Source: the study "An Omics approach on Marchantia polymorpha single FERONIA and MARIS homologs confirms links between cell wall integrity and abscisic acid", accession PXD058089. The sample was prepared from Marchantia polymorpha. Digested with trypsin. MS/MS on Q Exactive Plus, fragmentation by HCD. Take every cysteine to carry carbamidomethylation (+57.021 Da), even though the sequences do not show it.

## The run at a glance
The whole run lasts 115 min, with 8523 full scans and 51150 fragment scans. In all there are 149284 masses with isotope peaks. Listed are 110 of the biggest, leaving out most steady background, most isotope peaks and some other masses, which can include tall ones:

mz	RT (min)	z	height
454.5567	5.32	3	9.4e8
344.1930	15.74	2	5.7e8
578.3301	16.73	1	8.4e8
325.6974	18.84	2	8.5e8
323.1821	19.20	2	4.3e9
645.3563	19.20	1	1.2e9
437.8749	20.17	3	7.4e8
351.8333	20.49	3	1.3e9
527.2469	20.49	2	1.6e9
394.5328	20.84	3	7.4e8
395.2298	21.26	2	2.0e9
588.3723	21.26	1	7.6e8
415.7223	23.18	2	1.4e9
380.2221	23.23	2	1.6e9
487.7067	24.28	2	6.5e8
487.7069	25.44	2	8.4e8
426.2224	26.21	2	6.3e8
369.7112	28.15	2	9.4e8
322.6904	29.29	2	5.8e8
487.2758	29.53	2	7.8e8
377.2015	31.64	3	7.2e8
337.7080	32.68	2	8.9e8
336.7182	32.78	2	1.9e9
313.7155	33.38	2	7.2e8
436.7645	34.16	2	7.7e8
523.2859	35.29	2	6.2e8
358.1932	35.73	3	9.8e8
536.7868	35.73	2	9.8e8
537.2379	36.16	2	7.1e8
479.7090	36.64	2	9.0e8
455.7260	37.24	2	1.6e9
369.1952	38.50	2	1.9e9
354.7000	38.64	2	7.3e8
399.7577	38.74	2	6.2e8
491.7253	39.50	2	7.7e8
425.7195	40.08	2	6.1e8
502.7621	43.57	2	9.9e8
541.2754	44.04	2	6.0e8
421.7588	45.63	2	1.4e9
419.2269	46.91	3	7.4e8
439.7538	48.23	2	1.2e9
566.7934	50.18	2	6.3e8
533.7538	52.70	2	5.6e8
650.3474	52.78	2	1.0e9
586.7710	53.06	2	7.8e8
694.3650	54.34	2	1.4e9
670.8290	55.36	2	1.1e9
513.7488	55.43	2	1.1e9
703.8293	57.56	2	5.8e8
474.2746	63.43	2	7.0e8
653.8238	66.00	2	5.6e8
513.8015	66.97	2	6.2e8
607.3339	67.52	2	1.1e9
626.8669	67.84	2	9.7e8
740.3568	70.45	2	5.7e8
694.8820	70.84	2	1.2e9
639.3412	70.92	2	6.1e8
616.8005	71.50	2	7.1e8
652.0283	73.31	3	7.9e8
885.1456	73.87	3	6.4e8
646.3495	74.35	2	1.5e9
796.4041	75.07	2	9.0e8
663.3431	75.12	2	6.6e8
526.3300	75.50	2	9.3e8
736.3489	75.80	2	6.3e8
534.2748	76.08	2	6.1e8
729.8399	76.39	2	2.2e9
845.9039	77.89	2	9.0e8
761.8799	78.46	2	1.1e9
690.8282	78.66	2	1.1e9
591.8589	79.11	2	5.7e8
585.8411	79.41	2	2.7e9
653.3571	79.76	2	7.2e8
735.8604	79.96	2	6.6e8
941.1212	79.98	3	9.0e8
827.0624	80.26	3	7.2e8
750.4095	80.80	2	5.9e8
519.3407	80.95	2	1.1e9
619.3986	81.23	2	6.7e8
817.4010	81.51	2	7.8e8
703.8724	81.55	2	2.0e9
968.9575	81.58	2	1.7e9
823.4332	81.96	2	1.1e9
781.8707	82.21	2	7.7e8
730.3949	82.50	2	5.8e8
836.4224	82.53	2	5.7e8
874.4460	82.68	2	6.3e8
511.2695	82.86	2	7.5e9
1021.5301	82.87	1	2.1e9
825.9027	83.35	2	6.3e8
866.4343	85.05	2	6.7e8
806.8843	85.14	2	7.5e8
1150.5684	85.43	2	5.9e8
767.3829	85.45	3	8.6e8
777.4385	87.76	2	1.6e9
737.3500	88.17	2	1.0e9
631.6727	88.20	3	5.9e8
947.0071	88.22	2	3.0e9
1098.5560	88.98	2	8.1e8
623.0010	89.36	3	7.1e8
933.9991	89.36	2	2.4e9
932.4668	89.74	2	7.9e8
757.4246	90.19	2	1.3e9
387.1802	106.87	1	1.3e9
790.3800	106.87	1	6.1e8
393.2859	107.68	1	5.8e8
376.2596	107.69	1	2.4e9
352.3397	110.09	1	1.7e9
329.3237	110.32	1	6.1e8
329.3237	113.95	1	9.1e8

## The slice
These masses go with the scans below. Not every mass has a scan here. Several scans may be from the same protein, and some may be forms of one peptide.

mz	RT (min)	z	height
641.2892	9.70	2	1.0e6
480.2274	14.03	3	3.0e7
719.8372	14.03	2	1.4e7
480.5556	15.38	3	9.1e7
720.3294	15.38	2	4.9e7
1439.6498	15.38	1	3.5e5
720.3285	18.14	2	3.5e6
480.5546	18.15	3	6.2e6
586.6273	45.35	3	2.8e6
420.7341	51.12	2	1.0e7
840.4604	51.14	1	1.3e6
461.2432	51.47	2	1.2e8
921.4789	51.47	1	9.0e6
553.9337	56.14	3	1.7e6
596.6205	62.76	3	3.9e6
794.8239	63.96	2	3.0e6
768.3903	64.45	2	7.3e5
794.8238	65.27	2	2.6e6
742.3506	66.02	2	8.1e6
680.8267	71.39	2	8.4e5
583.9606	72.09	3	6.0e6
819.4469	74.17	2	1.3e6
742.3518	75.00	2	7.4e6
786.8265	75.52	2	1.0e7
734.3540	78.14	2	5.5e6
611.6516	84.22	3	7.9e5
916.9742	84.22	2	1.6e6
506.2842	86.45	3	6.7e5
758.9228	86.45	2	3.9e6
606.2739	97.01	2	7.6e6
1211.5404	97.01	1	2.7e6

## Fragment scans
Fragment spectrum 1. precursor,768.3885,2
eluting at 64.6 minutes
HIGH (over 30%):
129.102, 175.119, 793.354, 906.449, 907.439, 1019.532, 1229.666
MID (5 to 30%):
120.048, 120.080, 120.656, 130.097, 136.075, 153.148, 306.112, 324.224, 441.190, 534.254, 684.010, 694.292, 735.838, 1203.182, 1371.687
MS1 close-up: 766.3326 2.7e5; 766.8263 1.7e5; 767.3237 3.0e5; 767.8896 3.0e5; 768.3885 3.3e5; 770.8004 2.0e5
Ions assigned: y1 (175.119); y6 (534.254); y7 (694.292); y8 (793.354); y9 (906.449); y10 (1019.532); y12 (1229.666); b3 (306.112)
Leading candidate: ASM(+15.99)PLIIVCSSGGAR as its M+1 isotope
Posterior probability: 99%
From: Acetyl-coenzyme A carboxylase carboxyl transferase subunit beta, chloroplastic (accD, P12217)

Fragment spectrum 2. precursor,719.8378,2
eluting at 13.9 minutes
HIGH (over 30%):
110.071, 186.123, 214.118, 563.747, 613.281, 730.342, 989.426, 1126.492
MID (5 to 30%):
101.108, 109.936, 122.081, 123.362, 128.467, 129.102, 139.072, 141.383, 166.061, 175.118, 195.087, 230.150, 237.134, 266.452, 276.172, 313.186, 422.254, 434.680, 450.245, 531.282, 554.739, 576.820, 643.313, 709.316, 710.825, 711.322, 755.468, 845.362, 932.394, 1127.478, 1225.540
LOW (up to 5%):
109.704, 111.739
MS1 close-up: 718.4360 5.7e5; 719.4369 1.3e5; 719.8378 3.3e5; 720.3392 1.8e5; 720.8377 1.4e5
Ions assigned: y1 (175.118); y6 (643.313); y7 (730.342); y8 (845.362); y9 (932.394); y10 (989.426); y11 (1126.492); y11^2+ (563.747); y12 (1225.540); y12^2+ (613.281); b2 (214.118); b3 (313.186); b4 (450.245); b7 (709.316); y11-18^2+ (554.739); a2 (186.123); precursor-18^2+ (710.825); precursor-17^2+ (711.322); int(HG) (195.087); int(VH) (237.134); H immonium (110.071)
Leading candidate: NVVHGSDSPANGER
Posterior probability: 99%
From: Nucleoside diphosphate kinase (Mp_5g03780, A0AAF6BEN1)

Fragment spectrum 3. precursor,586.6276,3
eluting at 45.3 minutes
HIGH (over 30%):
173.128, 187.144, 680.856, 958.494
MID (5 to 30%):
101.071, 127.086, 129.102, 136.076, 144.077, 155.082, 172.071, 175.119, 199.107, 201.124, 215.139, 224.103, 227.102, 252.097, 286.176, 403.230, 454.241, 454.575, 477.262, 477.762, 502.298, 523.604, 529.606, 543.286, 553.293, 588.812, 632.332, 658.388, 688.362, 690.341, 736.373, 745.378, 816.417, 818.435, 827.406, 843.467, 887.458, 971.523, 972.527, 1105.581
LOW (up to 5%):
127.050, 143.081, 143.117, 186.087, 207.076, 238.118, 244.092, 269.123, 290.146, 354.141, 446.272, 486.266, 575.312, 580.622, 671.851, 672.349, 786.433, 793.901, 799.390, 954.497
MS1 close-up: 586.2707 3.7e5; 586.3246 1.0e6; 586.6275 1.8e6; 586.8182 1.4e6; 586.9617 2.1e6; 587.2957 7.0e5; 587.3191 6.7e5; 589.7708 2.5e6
Ions assigned: y1 (175.119); y4 (446.272); y5 (575.312); y6 (690.341); y7 (818.435); y10 (1105.581); y10^2+ (553.293); y11^2+ (588.812); y12^2+ (632.332); y13^2+ (680.856); y14^2+ (745.378); y15^2+ (793.901); y15^3+ (529.606); b2 (172.071); b3 (269.123); y13-18^2+ (671.851); y13-17^2+ (672.349); y14-18^2+ (736.373); b3-17 (252.097); a2 (144.077); precursor-18^3+ (580.622)
Leading candidate: NGPEPSASSLKDEAVTR
Posterior probability: 99%
From: RRM domain-containing protein (AXG93_424s1030, A0A176WBG2)
Likely co-fragmented peptide: SLQGQGVVIDR, 2+, precursor 586.33. Ions: b2 (201.124); y2 (290.146); y3 (403.230); y4 (502.298); y6 (658.388); y8 (843.467); y9 (971.523)

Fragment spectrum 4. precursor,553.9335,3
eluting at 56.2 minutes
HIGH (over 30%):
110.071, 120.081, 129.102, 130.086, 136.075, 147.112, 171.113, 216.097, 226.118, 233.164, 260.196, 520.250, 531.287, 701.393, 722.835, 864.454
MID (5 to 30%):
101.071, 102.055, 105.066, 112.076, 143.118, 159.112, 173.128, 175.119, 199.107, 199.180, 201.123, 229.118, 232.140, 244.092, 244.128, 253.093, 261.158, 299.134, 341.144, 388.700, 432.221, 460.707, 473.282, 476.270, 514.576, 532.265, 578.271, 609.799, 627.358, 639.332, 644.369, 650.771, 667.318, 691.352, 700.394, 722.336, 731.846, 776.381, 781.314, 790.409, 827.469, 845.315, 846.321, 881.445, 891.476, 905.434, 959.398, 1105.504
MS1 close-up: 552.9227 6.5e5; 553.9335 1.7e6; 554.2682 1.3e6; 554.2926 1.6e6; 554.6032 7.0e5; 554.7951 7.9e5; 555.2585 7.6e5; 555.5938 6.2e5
Ions assigned: y1 (147.112); y2 (260.196); y4 (476.270); y5 (639.332); y6^2+ (388.700); y7 (905.434); y9 (1105.504); y10^2+ (609.799); y11^2+ (667.318); y13^3+ (520.250); b2 (199.107); y1-18 (129.102); y1-17 (130.086); y12-18^2+ (722.336); y12-17^2+ (722.835); a2 (171.113); int(PQD) (341.144); Q immonium (101.071); E immonium (102.055); H immonium (110.071); Y immonium (136.075)
Leading candidate: TPQDLAEEHYSELK
Posterior probability: 99%
From: Nucleoside diphosphate kinase (Mp_5g03780, A0AAF6BEN1)

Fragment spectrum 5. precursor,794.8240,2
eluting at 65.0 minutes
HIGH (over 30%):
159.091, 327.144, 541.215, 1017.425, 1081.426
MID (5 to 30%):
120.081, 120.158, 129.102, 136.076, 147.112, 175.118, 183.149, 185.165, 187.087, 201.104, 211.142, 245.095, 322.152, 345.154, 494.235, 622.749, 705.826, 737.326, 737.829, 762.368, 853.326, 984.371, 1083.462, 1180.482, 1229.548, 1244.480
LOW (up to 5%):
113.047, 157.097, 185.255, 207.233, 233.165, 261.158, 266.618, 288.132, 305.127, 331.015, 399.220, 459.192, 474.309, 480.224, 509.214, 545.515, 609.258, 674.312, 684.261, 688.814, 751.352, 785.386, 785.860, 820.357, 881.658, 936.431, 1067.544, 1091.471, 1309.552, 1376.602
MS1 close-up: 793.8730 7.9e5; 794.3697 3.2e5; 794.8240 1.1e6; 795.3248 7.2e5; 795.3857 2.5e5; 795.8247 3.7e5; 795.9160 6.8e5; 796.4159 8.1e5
Ions assigned: y1 (175.118); y4 (494.235); y5 (609.258); y7 (853.326); y8 (984.371); y9 (1081.426); y9^2+ (541.215); y10 (1244.480); y10^2+ (622.749); b3 (345.154); y6-64 (674.312); y9-64 (1017.425); y9-64^2+ (509.214); y10-64 (1180.482); b3-18 (327.144); int(TW) (288.132); Y immonium (136.076); W immonium (159.091)
Leading candidate: GTWYPMDEDM(+15.99)TAR
Posterior probability: 99%
From: Acetyl-coenzyme A carboxylase carboxyl transferase subunit beta, chloroplastic (accD, P12217)

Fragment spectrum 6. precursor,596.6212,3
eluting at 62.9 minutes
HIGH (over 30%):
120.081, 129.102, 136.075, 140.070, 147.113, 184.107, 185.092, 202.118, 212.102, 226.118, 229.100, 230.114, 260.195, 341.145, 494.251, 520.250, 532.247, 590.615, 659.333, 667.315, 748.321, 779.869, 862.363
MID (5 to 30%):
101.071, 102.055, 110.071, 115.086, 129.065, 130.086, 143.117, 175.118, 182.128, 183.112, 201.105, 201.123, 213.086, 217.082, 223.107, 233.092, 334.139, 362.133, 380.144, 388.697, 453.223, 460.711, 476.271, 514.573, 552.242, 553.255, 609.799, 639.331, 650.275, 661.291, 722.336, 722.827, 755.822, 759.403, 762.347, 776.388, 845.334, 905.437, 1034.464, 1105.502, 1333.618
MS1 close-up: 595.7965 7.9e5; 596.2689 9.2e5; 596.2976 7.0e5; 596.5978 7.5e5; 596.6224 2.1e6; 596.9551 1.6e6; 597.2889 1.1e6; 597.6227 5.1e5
Against scan 4, the neutral mass is about 128.06 Da heavier. Recurring here: scan 4's y4, y5, y6^2+, y7, y9, y10^2+, y11^2+ and y13^3+.
Ions assigned: y1 (147.113); y2 (260.195); y4 (476.271); y5 (639.331); y6 (776.388); y6^2+ (388.697); y7 (905.437); y7^2+ (453.223); y8 (1034.464); y9 (1105.502); y9^2+ (553.255); y10^2+ (609.799); y11 (1333.618); y11^2+ (667.315); y13^2+ (779.869); y13^3+ (520.250); b2 (230.114); y1-18 (129.102); y1-17 (130.086); y12-18^2+ (722.336); y12-17^2+ (722.827); b2-18 (212.102); b2-17 (213.086); b5-18 (552.242); b13-18^2+ (755.822); a1 (101.071); a2 (202.118); precursor-18^3+ (590.615); int(SE) (217.082); int(PQ) (226.118); int(PQD) (341.145); int(YSE-18) (362.133); int(YSE) (380.144); E immonium (102.055); H immonium (110.071); Y immonium (136.075)
Leading candidate: QTPQDLAEEHYSELK
Posterior probability: 99%
From: Nucleoside diphosphate kinase (Mp_5g03780, A0AAF6BEN1)

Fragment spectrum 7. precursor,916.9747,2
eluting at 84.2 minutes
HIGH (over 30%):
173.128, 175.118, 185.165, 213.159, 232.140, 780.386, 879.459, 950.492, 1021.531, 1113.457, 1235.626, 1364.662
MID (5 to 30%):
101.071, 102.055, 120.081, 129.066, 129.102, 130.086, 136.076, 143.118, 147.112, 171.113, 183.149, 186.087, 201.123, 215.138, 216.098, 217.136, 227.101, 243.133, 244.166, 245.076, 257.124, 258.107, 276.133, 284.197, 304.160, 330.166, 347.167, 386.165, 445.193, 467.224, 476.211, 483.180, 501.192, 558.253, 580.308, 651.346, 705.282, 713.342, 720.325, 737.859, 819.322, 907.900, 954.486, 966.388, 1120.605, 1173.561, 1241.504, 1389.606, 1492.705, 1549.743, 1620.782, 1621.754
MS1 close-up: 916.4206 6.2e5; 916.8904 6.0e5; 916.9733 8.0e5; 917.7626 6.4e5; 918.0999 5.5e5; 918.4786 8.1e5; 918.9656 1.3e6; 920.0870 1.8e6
Ions assigned: y1 (175.118); y2 (304.160); y3 (467.224); y4 (580.308); y5 (651.346); y6 (780.386); y7 (879.459); y8 (950.492); y9 (1021.531); y10 (1120.605); y11 (1235.626); y12 (1364.662); y14 (1549.743); y15 (1620.782); b2 (213.159); b3 (284.197); b7 (713.342); b10 (954.486); y13-18^2+ (737.859); a2 (185.165); int(AG) (129.066); int(VA-28) (143.118); int(VA) (171.113); int(GQ) (186.087); int(ED) (245.076); int(AGQ) (257.124); int(QE) (258.107); int(AGQE) (386.165); Q immonium (101.071); E immonium (102.055); Y immonium (136.076)
Leading candidate: LVAGQEDVAAVEALYER
Posterior probability: 99%
From: RRM domain-containing protein (AXG93_424s1030, A0A176WBG2)

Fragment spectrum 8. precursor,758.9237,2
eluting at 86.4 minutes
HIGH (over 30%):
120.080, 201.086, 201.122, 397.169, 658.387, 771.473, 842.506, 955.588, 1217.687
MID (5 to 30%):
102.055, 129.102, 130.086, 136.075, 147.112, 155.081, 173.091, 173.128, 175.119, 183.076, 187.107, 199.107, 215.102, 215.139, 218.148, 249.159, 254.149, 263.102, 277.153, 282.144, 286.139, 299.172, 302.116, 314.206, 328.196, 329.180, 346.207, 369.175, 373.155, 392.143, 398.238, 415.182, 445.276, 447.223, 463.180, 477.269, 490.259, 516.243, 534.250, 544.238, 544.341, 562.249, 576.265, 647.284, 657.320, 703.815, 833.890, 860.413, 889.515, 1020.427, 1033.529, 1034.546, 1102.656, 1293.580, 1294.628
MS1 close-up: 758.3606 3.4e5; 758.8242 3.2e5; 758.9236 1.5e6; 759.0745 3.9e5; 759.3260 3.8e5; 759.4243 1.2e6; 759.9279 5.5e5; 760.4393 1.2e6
Ions assigned: y1 (147.112); y2 (218.148); y3 (346.207); y4 (445.276); y5 (544.341); y6 (658.387); y7 (771.473); y8 (842.506); y9 (955.588); y10 (1102.656); y11 (1217.687); b2 (201.086); b4 (415.182); b5 (562.249); y1-18 (129.102); y1-17 (130.086); y2-17 (201.122); y3-18 (328.196); y3-17 (329.180); b2-18 (183.076); b3-18 (282.144); b4-18 (397.169); b5-18 (544.238); b6-18 (657.320); a1 (102.055); a2 (173.091); a5 (534.250); int(VD-28) (187.107); int(VD) (215.102); int(DF) (263.102); int(AVD) (286.139); int(ALN) (299.172); int(ALNV) (398.238); int(DFIA) (447.223); F immonium (120.080)
Leading candidate: EAVDFIALNVVQAK
Posterior probability: 99%
From: Complex 1 LYR protein domain-containing protein (AXG93_3911s1440, A0A176W4J8)

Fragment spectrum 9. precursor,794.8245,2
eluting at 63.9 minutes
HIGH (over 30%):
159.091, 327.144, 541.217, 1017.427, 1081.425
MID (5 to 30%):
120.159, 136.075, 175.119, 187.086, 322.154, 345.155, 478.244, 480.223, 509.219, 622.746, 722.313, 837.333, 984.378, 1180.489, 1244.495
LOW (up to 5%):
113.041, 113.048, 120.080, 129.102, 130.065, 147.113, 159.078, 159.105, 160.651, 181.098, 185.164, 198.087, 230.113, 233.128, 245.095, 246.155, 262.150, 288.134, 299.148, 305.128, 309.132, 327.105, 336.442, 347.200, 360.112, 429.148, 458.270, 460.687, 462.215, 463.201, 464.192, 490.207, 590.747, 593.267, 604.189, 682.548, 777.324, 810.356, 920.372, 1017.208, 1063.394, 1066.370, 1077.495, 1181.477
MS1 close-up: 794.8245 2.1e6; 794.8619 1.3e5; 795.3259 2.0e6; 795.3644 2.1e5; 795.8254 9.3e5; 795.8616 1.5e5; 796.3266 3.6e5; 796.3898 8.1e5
The same precursor as scan 5. A modification may sit on another residue here, which would move the fragments between the two sites. Recurring here: scan 5's b3, y1, y8, y9, y9^2+, y10 and y10^2+.
Ions assigned: y1 (175.119); y2 (246.155); y3 (347.200); y4 (478.244); y5 (593.267); y6 (722.313); y7 (837.333); y8 (984.378); y9 (1081.425); y9^2+ (541.217); y10 (1244.495); y10^2+ (622.746); b2 (159.078); b3 (345.155); y8-64 (920.372); y9-64 (1017.427); y9-64^2+ (509.219); y10-64 (1180.489); y10-64^2+ (590.747); b3-18 (327.144); b4-18 (490.207); int(PM(+15.99)) (245.095); int(TW) (288.134); int(PM(+15.99)DED) (604.189); Y immonium (136.075); W immonium (159.091)
Leading candidate: GTWYPM(+15.99)DEDMTAR
Posterior probability: 99%
From: Acetyl-coenzyme A carboxylase carboxyl transferase subunit beta, chloroplastic (accD, P12217)

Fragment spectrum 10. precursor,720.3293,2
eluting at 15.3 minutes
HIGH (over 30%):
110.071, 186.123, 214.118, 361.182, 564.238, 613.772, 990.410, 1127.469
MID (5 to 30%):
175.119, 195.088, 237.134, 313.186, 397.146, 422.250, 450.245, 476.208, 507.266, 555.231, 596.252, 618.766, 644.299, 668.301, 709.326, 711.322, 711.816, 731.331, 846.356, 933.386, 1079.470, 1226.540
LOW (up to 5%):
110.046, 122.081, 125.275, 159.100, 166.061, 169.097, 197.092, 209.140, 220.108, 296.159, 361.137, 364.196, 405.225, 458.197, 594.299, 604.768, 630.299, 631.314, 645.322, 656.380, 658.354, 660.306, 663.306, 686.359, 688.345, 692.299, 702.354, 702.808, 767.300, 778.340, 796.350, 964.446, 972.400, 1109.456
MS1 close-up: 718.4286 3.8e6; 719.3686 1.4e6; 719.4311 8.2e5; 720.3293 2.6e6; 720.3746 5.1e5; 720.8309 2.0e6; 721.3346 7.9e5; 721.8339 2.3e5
Compared with scan 2, the neutral mass is about 0.98 Da heavier. The peaks in common include scan 2's b2, b3, b4, b7 and y1. Moved by the same mass: that scan's y6 to 644.299, y7 to 731.331, y8 to 846.356, y9 to 933.386, y10 to 990.410.
Ions assigned: y1 (175.119); y3 (361.182); y4 (476.208); y6 (644.299); y7 (731.331); y8 (846.356); y9 (933.386); y10 (990.410); y11 (1127.469); y11^2+ (564.238); y12 (1226.540); y12^2+ (613.772); y13^2+ (663.306); b2 (214.118); b3 (313.186); b4 (450.245); b5 (507.266); b6 (594.299); b7 (709.326); b8 (796.350); b10 (964.446); b11 (1079.470); y4-18 (458.197); y10-18 (972.400); y11-18 (1109.456); y11-18^2+ (555.231); y12-18^2+ (604.768); b2-17 (197.092); b3-17 (296.159); b7-17 (692.299); b8-18 (778.340); a2 (186.123); a4 (422.250); precursor-18^2+ (711.322); precursor-17^2+ (711.816); int(PA) (169.097); int(HG) (195.088); int(VH-28) (209.140); int(VH) (237.134); int(HGSD) (397.146); H immonium (110.071)
Leading candidate: NVVHGSDSPAN(+0.98)GER
Posterior probability: 99%
From: Nucleoside diphosphate kinase (Mp_5g03780, A0AAF6BEN1)

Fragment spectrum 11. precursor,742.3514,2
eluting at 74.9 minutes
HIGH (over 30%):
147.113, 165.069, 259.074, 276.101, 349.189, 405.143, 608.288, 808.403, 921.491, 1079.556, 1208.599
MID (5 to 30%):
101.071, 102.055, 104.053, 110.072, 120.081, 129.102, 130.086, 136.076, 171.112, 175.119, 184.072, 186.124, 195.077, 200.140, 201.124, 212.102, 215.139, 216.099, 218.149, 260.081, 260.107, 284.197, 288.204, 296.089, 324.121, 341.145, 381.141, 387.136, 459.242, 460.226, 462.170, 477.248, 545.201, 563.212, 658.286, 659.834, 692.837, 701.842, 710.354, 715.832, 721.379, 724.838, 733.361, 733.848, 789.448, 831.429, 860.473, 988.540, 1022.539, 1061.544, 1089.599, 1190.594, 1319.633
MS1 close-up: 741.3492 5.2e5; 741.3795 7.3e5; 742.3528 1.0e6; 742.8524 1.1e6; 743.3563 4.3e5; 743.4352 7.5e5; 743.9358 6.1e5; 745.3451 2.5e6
Ions assigned: y1 (147.113); y2 (218.149); y3 (349.189); y4 (477.248); y5 (608.288); y6 (721.379); y7 (808.403); y8 (921.491); y9 (1022.539); y10 (1079.556); y11 (1208.599); b2 (276.101); b3 (405.143); b5 (563.212); y1-18 (129.102); y1-17 (130.086); y2-18 (200.140); y2-17 (201.124); y4-17 (460.226); y10-18 (1061.544); y11-18 (1190.594); y12-17 (1319.633); b2-64 (212.102); b2-17 (259.074); b3-64 (341.145); b3-18 (387.136); b5-18 (545.201); b6-18 (658.286); precursor-64^2+ (710.354); int(TL) (215.139); int(MQ) (260.107); Q immonium (101.071); E immonium (102.055); M immonium (104.053)
Leading candidate: M(+15.99)QEGTLSLMQMAK
Posterior probability: 99%
From: Acetyl-coenzyme A carboxylase carboxyl transferase subunit beta, chloroplastic (accD, P12217)

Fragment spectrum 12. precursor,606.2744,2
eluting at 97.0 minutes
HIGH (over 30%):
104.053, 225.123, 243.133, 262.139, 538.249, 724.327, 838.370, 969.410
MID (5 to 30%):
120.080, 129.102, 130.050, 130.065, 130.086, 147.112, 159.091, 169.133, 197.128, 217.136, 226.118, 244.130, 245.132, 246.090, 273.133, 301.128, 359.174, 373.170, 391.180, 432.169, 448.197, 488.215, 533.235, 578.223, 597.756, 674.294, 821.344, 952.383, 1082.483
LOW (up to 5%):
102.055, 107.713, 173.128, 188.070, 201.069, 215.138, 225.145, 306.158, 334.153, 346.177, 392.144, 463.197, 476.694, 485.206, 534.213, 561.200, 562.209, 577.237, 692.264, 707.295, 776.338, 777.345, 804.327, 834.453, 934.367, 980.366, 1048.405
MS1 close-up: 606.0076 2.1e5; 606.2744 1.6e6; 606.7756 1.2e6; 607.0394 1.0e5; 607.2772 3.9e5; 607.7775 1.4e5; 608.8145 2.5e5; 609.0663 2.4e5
Ions assigned: y1 (147.112); y2 (262.139); y3 (391.180); y4 (538.249); y5 (724.327); y6 (838.370); y7 (969.410); y7^2+ (485.206); b1 (130.050); b2 (243.133); b4 (488.215); b5 (674.294); y1-18 (129.102); y1-17 (130.086); y2-18 (244.130); y3-18 (373.170); y5-17 (707.295); y6-17 (821.344); y7-17 (952.383); y7-17^2+ (476.694); y8-17^2+ (533.235); b2-18 (225.123); b8-17 (1048.405); a1 (102.055); a2 (215.138); a3 (346.177); precursor-17^2+ (597.756); int(LM-28) (217.136); int(LM) (245.132); int(MN) (246.090); int(NW-28) (273.133); int(NW) (301.128); int(WF-28) (306.158); int(WF) (334.153); int(LMN) (359.174); int(FED) (392.144); int(MNW) (432.169); int(NWF) (448.197); int(WFE) (463.197); int(NWFE) (577.237); int(WFED) (578.223); M immonium (104.053); F immonium (120.080); W immonium (159.091)
Leading candidate: (+42.01)-SLMNWFEDK
Posterior probability: 99%
From: Acetyl-coenzyme A carboxylase carboxyl transferase subunit beta, chloroplastic (accD, P12217)

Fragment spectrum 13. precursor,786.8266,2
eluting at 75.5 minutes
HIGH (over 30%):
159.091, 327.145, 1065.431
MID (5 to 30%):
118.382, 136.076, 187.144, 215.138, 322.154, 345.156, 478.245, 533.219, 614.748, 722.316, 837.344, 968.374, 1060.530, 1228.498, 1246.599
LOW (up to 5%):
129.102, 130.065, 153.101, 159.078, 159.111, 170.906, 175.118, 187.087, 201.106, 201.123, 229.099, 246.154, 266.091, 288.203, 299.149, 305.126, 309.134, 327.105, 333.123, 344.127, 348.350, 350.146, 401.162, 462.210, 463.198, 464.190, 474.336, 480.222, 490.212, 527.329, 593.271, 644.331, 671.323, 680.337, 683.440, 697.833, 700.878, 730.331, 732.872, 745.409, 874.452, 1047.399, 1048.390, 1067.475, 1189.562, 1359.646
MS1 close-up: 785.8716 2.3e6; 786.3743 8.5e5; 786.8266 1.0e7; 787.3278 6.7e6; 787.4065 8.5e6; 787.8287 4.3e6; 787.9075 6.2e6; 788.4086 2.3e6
Relative to scan 5, this peptide measures about 15.99 Da lighter. Shared peaks include scan 5's b3 and y1. Moved by the same mass: that scan's y4 to 478.245, y5 to 593.271, y7 to 837.344, y8 to 968.374, y9 to 1065.431.
Ions assigned: y1 (175.118); y2 (246.154); y4 (478.245); y5 (593.271); y6 (722.316); y7 (837.344); y8 (968.374); y9 (1065.431); y9^2+ (533.219); y10 (1228.498); y10^2+ (614.748); b2 (159.078); b3 (345.156); b3-18 (327.145); b4-18 (490.212); int(PM-28) (201.106); int(PM) (229.099); int(PMD) (344.127); Y immonium (136.076); W immonium (159.091)
Leading candidate: GTWYPMDEDMTAR
Posterior probability: 99%
From: Acetyl-coenzyme A carboxylase carboxyl transferase subunit beta, chloroplastic (accD, P12217)

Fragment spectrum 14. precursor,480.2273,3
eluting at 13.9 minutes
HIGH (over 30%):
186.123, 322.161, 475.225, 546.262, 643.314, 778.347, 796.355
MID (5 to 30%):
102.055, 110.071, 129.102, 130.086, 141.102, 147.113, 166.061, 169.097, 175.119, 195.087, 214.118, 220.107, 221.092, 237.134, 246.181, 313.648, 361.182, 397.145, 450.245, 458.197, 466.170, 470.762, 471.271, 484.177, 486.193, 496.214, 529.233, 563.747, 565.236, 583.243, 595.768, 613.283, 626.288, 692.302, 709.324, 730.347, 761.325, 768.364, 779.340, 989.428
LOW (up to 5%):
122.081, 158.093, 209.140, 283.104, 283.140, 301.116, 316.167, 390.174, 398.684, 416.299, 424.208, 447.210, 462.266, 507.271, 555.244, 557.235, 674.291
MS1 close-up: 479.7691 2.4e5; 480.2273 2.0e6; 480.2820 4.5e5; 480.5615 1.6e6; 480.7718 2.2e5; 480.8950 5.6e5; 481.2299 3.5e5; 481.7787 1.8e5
Same neutral mass as scan 2, at another charge and at about the same time. The peaks in common include scan 2's b4, b7, y1, y6, y7, y10, y11^2+ and y12^2+.
Ions assigned: y1 (175.119); y3 (361.182); y4 (475.225); y5 (546.262); y6 (643.314); y6^2+ (322.161); y7 (730.347); y10 (989.428); y11^2+ (563.747); y12^2+ (613.283); b2 (214.118); b4 (450.245); b5 (507.271); b7 (709.324); b8 (796.355); b8^2+ (398.684); b9^2+ (447.210); y1-17 (158.093); y4-17 (458.197); y5-17 (529.233); y6-17 (626.288); y6-17^2+ (313.648); b7-17 (692.302); b8-18 (778.347); a2 (186.123); a8 (768.364); int(PA-28) (141.102); int(PA) (169.097); int(HG) (195.087); int(VH-28) (209.140); int(VH) (237.134); int(NGE-18) (283.104); int(PAN) (283.140); int(NGE) (301.116); int(HGSD) (397.145); E immonium (102.055); H immonium (110.071)
Leading candidate: NVVHGSDSPANGER
Posterior probability: 99%
From: Nucleoside diphosphate kinase (Mp_5g03780, A0AAF6BEN1)

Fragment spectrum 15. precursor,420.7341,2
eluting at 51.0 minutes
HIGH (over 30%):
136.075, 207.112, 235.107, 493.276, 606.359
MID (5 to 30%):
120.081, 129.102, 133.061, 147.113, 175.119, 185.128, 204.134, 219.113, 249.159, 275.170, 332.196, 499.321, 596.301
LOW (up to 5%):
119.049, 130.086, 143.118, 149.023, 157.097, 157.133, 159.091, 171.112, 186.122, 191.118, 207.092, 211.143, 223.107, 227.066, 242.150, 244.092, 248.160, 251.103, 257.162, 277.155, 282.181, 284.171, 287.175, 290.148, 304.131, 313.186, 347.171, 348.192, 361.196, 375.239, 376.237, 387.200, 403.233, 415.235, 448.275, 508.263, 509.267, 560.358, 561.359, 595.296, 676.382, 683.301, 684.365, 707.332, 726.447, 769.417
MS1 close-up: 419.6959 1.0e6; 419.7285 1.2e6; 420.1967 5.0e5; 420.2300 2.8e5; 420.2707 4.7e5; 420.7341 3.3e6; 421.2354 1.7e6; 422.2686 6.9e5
Ions assigned: y1 (147.113); y2 (204.134); y3 (275.170); y5 (493.276); y6 (606.359); y7 (769.417); b2 (235.107); b3 (348.192); y1-18 (129.102); y1-17 (130.086); y2-18 (186.122); y3-18 (257.162); a2 (207.112); int(IA-28) (157.133); int(IA) (185.128); int(AF-28) (191.118); int(AF) (219.113); int(YI-28) (249.159); int(YI) (277.155); int(AFA) (290.148); int(IAF) (332.196); int(AFAG) (347.171); int(IAFA) (403.233); F immonium (120.081); Y immonium (136.075)
Leading candidate: AYIAFAGK
Posterior probability: 99%
From: Acetyl-coenzyme A carboxylase carboxyl transferase subunit beta, chloroplastic (accD, P12217)

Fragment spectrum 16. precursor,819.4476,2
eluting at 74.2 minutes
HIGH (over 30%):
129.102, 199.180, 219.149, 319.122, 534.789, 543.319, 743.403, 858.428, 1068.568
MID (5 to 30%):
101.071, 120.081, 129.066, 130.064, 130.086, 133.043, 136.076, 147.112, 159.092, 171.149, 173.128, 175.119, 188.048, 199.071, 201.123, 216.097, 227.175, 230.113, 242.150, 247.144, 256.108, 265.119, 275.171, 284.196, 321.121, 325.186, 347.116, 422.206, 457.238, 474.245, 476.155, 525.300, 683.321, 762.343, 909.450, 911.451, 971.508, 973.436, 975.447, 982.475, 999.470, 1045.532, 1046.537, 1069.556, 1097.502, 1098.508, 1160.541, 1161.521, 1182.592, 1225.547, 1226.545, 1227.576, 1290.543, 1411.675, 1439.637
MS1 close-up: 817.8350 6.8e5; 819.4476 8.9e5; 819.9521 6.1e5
Ions assigned: y1 (175.119); y5 (543.319); y7 (743.403); y8 (858.428); y9 (971.508); y10 (1068.568); y10^2+ (534.789); b2 (227.175); b3 (284.196); a2 (199.180); int(GAT) (230.113); int(IGA) (242.150); int(NPL) (325.186)
Leading candidate: LIGATNPLN(+0.98)AEPGTIR
Posterior probability: 99%
From: Nucleoside diphosphate kinase (Mp_5g03780, A0AAF6BEN1)

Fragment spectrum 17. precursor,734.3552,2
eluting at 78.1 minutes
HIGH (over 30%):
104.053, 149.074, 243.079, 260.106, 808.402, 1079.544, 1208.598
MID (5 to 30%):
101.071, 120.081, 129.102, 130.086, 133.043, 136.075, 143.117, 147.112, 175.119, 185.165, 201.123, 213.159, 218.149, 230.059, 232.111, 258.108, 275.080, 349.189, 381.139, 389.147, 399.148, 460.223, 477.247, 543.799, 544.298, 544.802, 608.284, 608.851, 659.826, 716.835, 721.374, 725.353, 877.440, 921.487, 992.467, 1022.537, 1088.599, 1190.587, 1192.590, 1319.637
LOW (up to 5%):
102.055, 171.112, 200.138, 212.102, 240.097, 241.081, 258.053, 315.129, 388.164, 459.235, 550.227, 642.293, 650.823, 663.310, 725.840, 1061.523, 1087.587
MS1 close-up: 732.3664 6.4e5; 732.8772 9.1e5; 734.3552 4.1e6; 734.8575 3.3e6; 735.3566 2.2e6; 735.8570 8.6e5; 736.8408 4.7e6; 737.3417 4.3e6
Compared with scan 11, this peptide measures about 15.99 Da lighter. Shared peaks include that scan's y3, y4, y5, y6, y7, y8, y9 and y11. Shifted by that mass: that scan's b2 to 260.106, b3 to 389.147.
Ions assigned: y1 (147.112); y2 (218.149); y3 (349.189); y4 (477.247); y5 (608.284); y6 (721.374); y7 (808.402); y8 (921.487); y9 (1022.537); y11 (1208.598); b2 (260.106); b3 (389.147); y1-18 (129.102); y1-17 (130.086); y2-18 (200.138); y2-17 (201.123); y4-18 (459.235); y4-17 (460.223); y11-18 (1190.587); y12-17 (1319.637); y12-18^2+ (659.826); b2-17 (243.079); b6-18 (642.293); a2 (232.111); precursor-18^2+ (725.353); precursor-17^2+ (725.840); int(QE-18) (240.097); int(QE) (258.108); int(QEG) (315.129); Q immonium (101.071); E immonium (102.055); M immonium (104.053)
Leading candidate: MQEGTLSLMQMAK
Posterior probability: 99%
From: Acetyl-coenzyme A carboxylase carboxyl transferase subunit beta, chloroplastic (accD, P12217)

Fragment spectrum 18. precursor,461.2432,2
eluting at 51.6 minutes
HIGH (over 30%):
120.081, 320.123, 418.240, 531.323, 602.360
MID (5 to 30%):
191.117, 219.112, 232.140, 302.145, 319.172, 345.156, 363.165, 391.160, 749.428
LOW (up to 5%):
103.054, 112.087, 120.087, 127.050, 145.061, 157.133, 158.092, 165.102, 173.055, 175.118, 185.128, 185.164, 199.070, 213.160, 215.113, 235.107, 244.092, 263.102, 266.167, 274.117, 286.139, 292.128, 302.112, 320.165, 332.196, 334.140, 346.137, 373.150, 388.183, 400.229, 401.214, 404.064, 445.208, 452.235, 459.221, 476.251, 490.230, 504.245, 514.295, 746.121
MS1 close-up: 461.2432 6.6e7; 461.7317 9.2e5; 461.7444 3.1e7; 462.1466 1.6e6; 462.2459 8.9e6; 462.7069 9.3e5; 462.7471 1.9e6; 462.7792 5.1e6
Ions assigned: y1 (175.118); y2 (232.140); y3 (319.172); y4 (418.240); y5 (531.323); y5^2+ (266.167); y6 (602.360); y7 (749.428); b2 (173.055); b3 (320.123); b4 (391.160); b5 (504.245); y1-17 (158.092); y2-17 (215.113); y3-17 (302.145); y4-18 (400.229); y4-17 (401.214); y5-17 (514.295); b3-18 (302.112); b4-18 (373.150); a2 (145.061); a3 (292.128); a4 (363.165); a5 (476.251); precursor-18^2+ (452.235); int(AI-28) (157.133); int(AI) (185.128); int(IV-28) (185.164); int(FA-28) (191.117); int(IV) (213.160); int(FA) (219.112); int(DF-28) (235.107); int(DF) (263.102); int(FAI) (332.196); int(DFA) (334.140); R-17 immonium (112.087); F immonium (120.081)
Leading candidate: GDFAIVSGR
Posterior probability: 99%
From: Nucleoside diphosphate kinase (Mp_5g03780, A0AAF6BEN1)

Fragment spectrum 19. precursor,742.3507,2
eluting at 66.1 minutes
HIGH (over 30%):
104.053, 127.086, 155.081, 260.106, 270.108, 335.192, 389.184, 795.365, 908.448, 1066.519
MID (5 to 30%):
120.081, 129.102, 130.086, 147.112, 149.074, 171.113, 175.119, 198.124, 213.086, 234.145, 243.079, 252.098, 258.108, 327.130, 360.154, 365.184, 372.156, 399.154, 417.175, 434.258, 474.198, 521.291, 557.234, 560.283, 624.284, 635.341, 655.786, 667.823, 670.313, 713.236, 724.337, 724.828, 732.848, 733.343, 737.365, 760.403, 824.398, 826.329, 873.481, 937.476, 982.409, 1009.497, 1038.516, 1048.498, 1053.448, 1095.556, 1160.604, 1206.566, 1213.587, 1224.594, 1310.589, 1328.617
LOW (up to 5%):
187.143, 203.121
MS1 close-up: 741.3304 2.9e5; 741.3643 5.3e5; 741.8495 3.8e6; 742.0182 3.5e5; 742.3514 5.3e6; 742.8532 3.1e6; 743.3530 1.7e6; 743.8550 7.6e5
Compared with scan 17, this peptide measures about 15.99 Da heavier. Shared peaks include scan 17's b2 and y1. Moved by the same mass: that scan's y3 to 365.184, y5 to 624.284, y6 to 737.365, y7 to 824.398, y8 to 937.476.
Ions assigned: y1 (147.112); y3 (365.184); y5 (624.284); y6 (737.365); y7 (824.398); y8 (937.476); y10 (1095.556); y11 (1224.594); b2 (260.106); y1-18 (129.102); y1-17 (130.086); y5-64 (560.283); y7-64 (760.403); y8-64 (873.481); y12-18^2+ (667.823); b2-17 (243.079); precursor-18^2+ (733.343); M immonium (104.053)
Leading candidate: MQEGTLSLMQM(+15.99)AK
Posterior probability: 95%
Could also be: MQEGTLSLM(+15.99)QMAK (prob. 5%)
These differ only in where the modification sits.
From: Acetyl-coenzyme A carboxylase carboxyl transferase subunit beta, chloroplastic (accD, P12217)
Likely co-fragmented peptide: GPDFGTICNSVTSK, 2+, precursor 741.85. Ions: b2 (155.081); y2 (234.145); b3 (270.108); y3 (335.192); b4 (417.175); y4 (434.258); b5 (474.198); y5 (521.291); y7 (795.365); y8 (908.448); y9 (1009.497); y10 (1066.519); y11 (1213.587); y12 (1328.617)

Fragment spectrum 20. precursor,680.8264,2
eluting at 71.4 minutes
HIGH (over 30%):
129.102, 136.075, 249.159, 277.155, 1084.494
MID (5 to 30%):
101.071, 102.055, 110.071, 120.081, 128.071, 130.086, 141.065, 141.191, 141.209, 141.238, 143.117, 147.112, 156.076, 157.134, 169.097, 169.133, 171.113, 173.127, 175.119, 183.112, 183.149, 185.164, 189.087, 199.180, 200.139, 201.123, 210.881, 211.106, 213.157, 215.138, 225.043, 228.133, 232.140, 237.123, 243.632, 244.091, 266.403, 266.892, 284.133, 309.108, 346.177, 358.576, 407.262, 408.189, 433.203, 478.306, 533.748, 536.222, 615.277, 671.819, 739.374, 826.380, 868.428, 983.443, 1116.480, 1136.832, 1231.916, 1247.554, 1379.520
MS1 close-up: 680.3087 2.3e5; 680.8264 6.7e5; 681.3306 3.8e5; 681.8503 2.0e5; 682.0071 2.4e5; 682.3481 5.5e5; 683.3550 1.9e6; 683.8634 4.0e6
Ions assigned: y1 (147.112); y3 (407.262); y4 (478.306); y6 (739.374); y7 (868.428); y8 (983.443); y9 (1084.494); y10 (1247.554); b2 (277.155); y1-18 (129.102); y1-17 (130.086); y9-18^2+ (533.748); y10-18^2+ (615.277); a2 (249.159); precursor-18^2+ (671.819); E immonium (102.055); F immonium (120.081); Y immonium (136.075)
Leading candidate: LYTDECTAFLK
Posterior probability: 99%
From: RRM domain-containing protein (AXG93_424s1030, A0A176WBG2)

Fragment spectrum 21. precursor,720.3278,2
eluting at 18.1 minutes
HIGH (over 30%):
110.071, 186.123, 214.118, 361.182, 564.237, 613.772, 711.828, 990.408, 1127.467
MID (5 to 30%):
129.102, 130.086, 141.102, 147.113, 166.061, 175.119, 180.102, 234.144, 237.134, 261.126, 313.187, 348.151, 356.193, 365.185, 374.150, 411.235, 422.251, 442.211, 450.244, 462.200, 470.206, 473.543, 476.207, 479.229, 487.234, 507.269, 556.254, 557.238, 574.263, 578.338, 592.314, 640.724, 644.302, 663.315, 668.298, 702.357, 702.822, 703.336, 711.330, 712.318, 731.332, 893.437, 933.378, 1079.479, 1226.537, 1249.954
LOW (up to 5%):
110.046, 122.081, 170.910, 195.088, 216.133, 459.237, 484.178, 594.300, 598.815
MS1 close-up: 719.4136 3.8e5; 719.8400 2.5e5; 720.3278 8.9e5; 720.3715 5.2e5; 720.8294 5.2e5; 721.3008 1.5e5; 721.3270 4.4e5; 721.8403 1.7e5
The same precursor as scan 10, but 3 min later. Recurring here: scan 10's y7, y9, y10, y11, y11^2+, y12, y12^2+ and y13^2+.
Ions assigned: y1 (175.119); y3 (361.182); y4 (476.207); y6 (644.302); y7 (731.332); y9 (933.378); y10 (990.408); y11 (1127.467); y11^2+ (564.237); y12 (1226.537); y12^2+ (613.772); y13^2+ (663.315); b2 (214.118); b3 (313.187); b4 (450.244); b5 (507.269); b6 (594.300); b11 (1079.479); a2 (186.123); a4 (422.251); precursor-18^2+ (711.330); int(HG) (195.088); int(VH) (237.134); H immonium (110.071)
Leading candidate: NVVHGSDSPAN(+0.98)GER
Posterior probability: 99%
From: Nucleoside diphosphate kinase (Mp_5g03780, A0AAF6BEN1)

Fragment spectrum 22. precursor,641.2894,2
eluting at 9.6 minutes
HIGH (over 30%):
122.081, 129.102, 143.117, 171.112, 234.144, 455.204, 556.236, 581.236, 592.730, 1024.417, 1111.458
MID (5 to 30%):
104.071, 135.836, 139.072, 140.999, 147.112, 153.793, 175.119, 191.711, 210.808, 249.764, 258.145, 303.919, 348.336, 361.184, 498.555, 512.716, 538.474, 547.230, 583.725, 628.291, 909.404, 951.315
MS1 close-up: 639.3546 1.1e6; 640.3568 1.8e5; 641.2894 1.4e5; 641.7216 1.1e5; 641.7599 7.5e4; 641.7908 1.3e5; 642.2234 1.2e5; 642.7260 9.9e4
Ions assigned: -
Leading candidate: no reliable match

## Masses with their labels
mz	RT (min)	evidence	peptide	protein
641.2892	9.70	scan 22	no label	-
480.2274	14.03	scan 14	NVVHGSDSPANGER	Nucleoside diphosphate kinase (A0AAF6BEN1)
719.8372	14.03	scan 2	NVVHGSDSPANGER	Nucleoside diphosphate kinase (A0AAF6BEN1)
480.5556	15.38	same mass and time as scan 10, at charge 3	NVVHGSDSPAN(+0.98)GER	Nucleoside diphosphate kinase (A0AAF6BEN1)
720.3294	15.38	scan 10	NVVHGSDSPAN(+0.98)GER	Nucleoside diphosphate kinase (A0AAF6BEN1)
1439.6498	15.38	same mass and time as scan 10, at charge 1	NVVHGSDSPAN(+0.98)GER	Nucleoside diphosphate kinase (A0AAF6BEN1)
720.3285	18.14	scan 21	NVVHGSDSPAN(+0.98)GER	Nucleoside diphosphate kinase (A0AAF6BEN1)
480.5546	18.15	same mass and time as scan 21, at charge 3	NVVHGSDSPAN(+0.98)GER	Nucleoside diphosphate kinase (A0AAF6BEN1)
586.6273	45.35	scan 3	NGPEPSASSLKDEAVTR	RRM domain-containing protein (A0A176WBG2)
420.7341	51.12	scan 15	AYIAFAGK	accD
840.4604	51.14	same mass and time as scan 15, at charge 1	AYIAFAGK	accD
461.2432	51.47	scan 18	GDFAIVSGR	Nucleoside diphosphate kinase (A0AAF6BEN1)
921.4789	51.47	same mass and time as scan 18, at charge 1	GDFAIVSGR	Nucleoside diphosphate kinase (A0AAF6BEN1)
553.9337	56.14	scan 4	TPQDLAEEHYSELK	Nucleoside diphosphate kinase (A0AAF6BEN1)
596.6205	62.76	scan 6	QTPQDLAEEHYSELK	Nucleoside diphosphate kinase (A0AAF6BEN1)
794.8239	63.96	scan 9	GTWYPM(+15.99)DEDMTAR	accD
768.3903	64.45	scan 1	ASM(+15.99)PLIIVCSSGGAR as its M+1 isotope	accD
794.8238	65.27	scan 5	GTWYPMDEDM(+15.99)TAR	accD
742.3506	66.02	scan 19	MQEGTLSLMQM(+15.99)AK (site uncertain)	accD
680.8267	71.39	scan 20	LYTDECTAFLK	RRM domain-containing protein (A0A176WBG2)
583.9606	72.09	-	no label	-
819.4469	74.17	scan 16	LIGATNPLN(+0.98)AEPGTIR	Nucleoside diphosphate kinase (A0AAF6BEN1)
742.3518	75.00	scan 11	M(+15.99)QEGTLSLMQMAK	accD
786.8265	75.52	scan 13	GTWYPMDEDMTAR	accD
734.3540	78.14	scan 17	MQEGTLSLMQMAK	accD
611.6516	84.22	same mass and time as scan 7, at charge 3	LVAGQEDVAAVEALYER	RRM domain-containing protein (A0A176WBG2)
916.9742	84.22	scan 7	LVAGQEDVAAVEALYER	RRM domain-containing protein (A0A176WBG2)
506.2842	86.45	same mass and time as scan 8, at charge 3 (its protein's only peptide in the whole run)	EAVDFIALNVVQAK	Complex 1 LYR protein domain-containing protein (A0A176W4J8) (rests on one peptide)
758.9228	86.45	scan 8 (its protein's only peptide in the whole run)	EAVDFIALNVVQAK	Complex 1 LYR protein domain-containing protein (A0A176W4J8) (rests on one peptide)
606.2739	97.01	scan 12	(+42.01)-SLMNWFEDK	accD
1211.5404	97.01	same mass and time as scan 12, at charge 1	(+42.01)-SLMNWFEDK	accD

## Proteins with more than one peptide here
- Scans 1, 5, 9, 11, 12, 13, 15, 17 and 19: 5 peptides of Acetyl-coenzyme A carboxylase carboxyl transferase subunit beta, chloroplastic (accD, P12217). These scans cover residues 2-10, 92-104, 176-203 and 248-255 of its 316 residues.
- Scans 2, 4, 6, 10, 14, 16, 18 and 21: 5 peptides of Nucleoside diphosphate kinase (Mp_5g03780, A0AAF6BEN1). These scans cover residues 129-143 and 177-215 of its 240 residues.
- Scans 3, 7 and 20: 3 peptides of RRM domain-containing protein (AXG93_424s1030, A0A176WBG2). These scans cover residues 125-141, 655-671 and 680-690 of its 862 residues.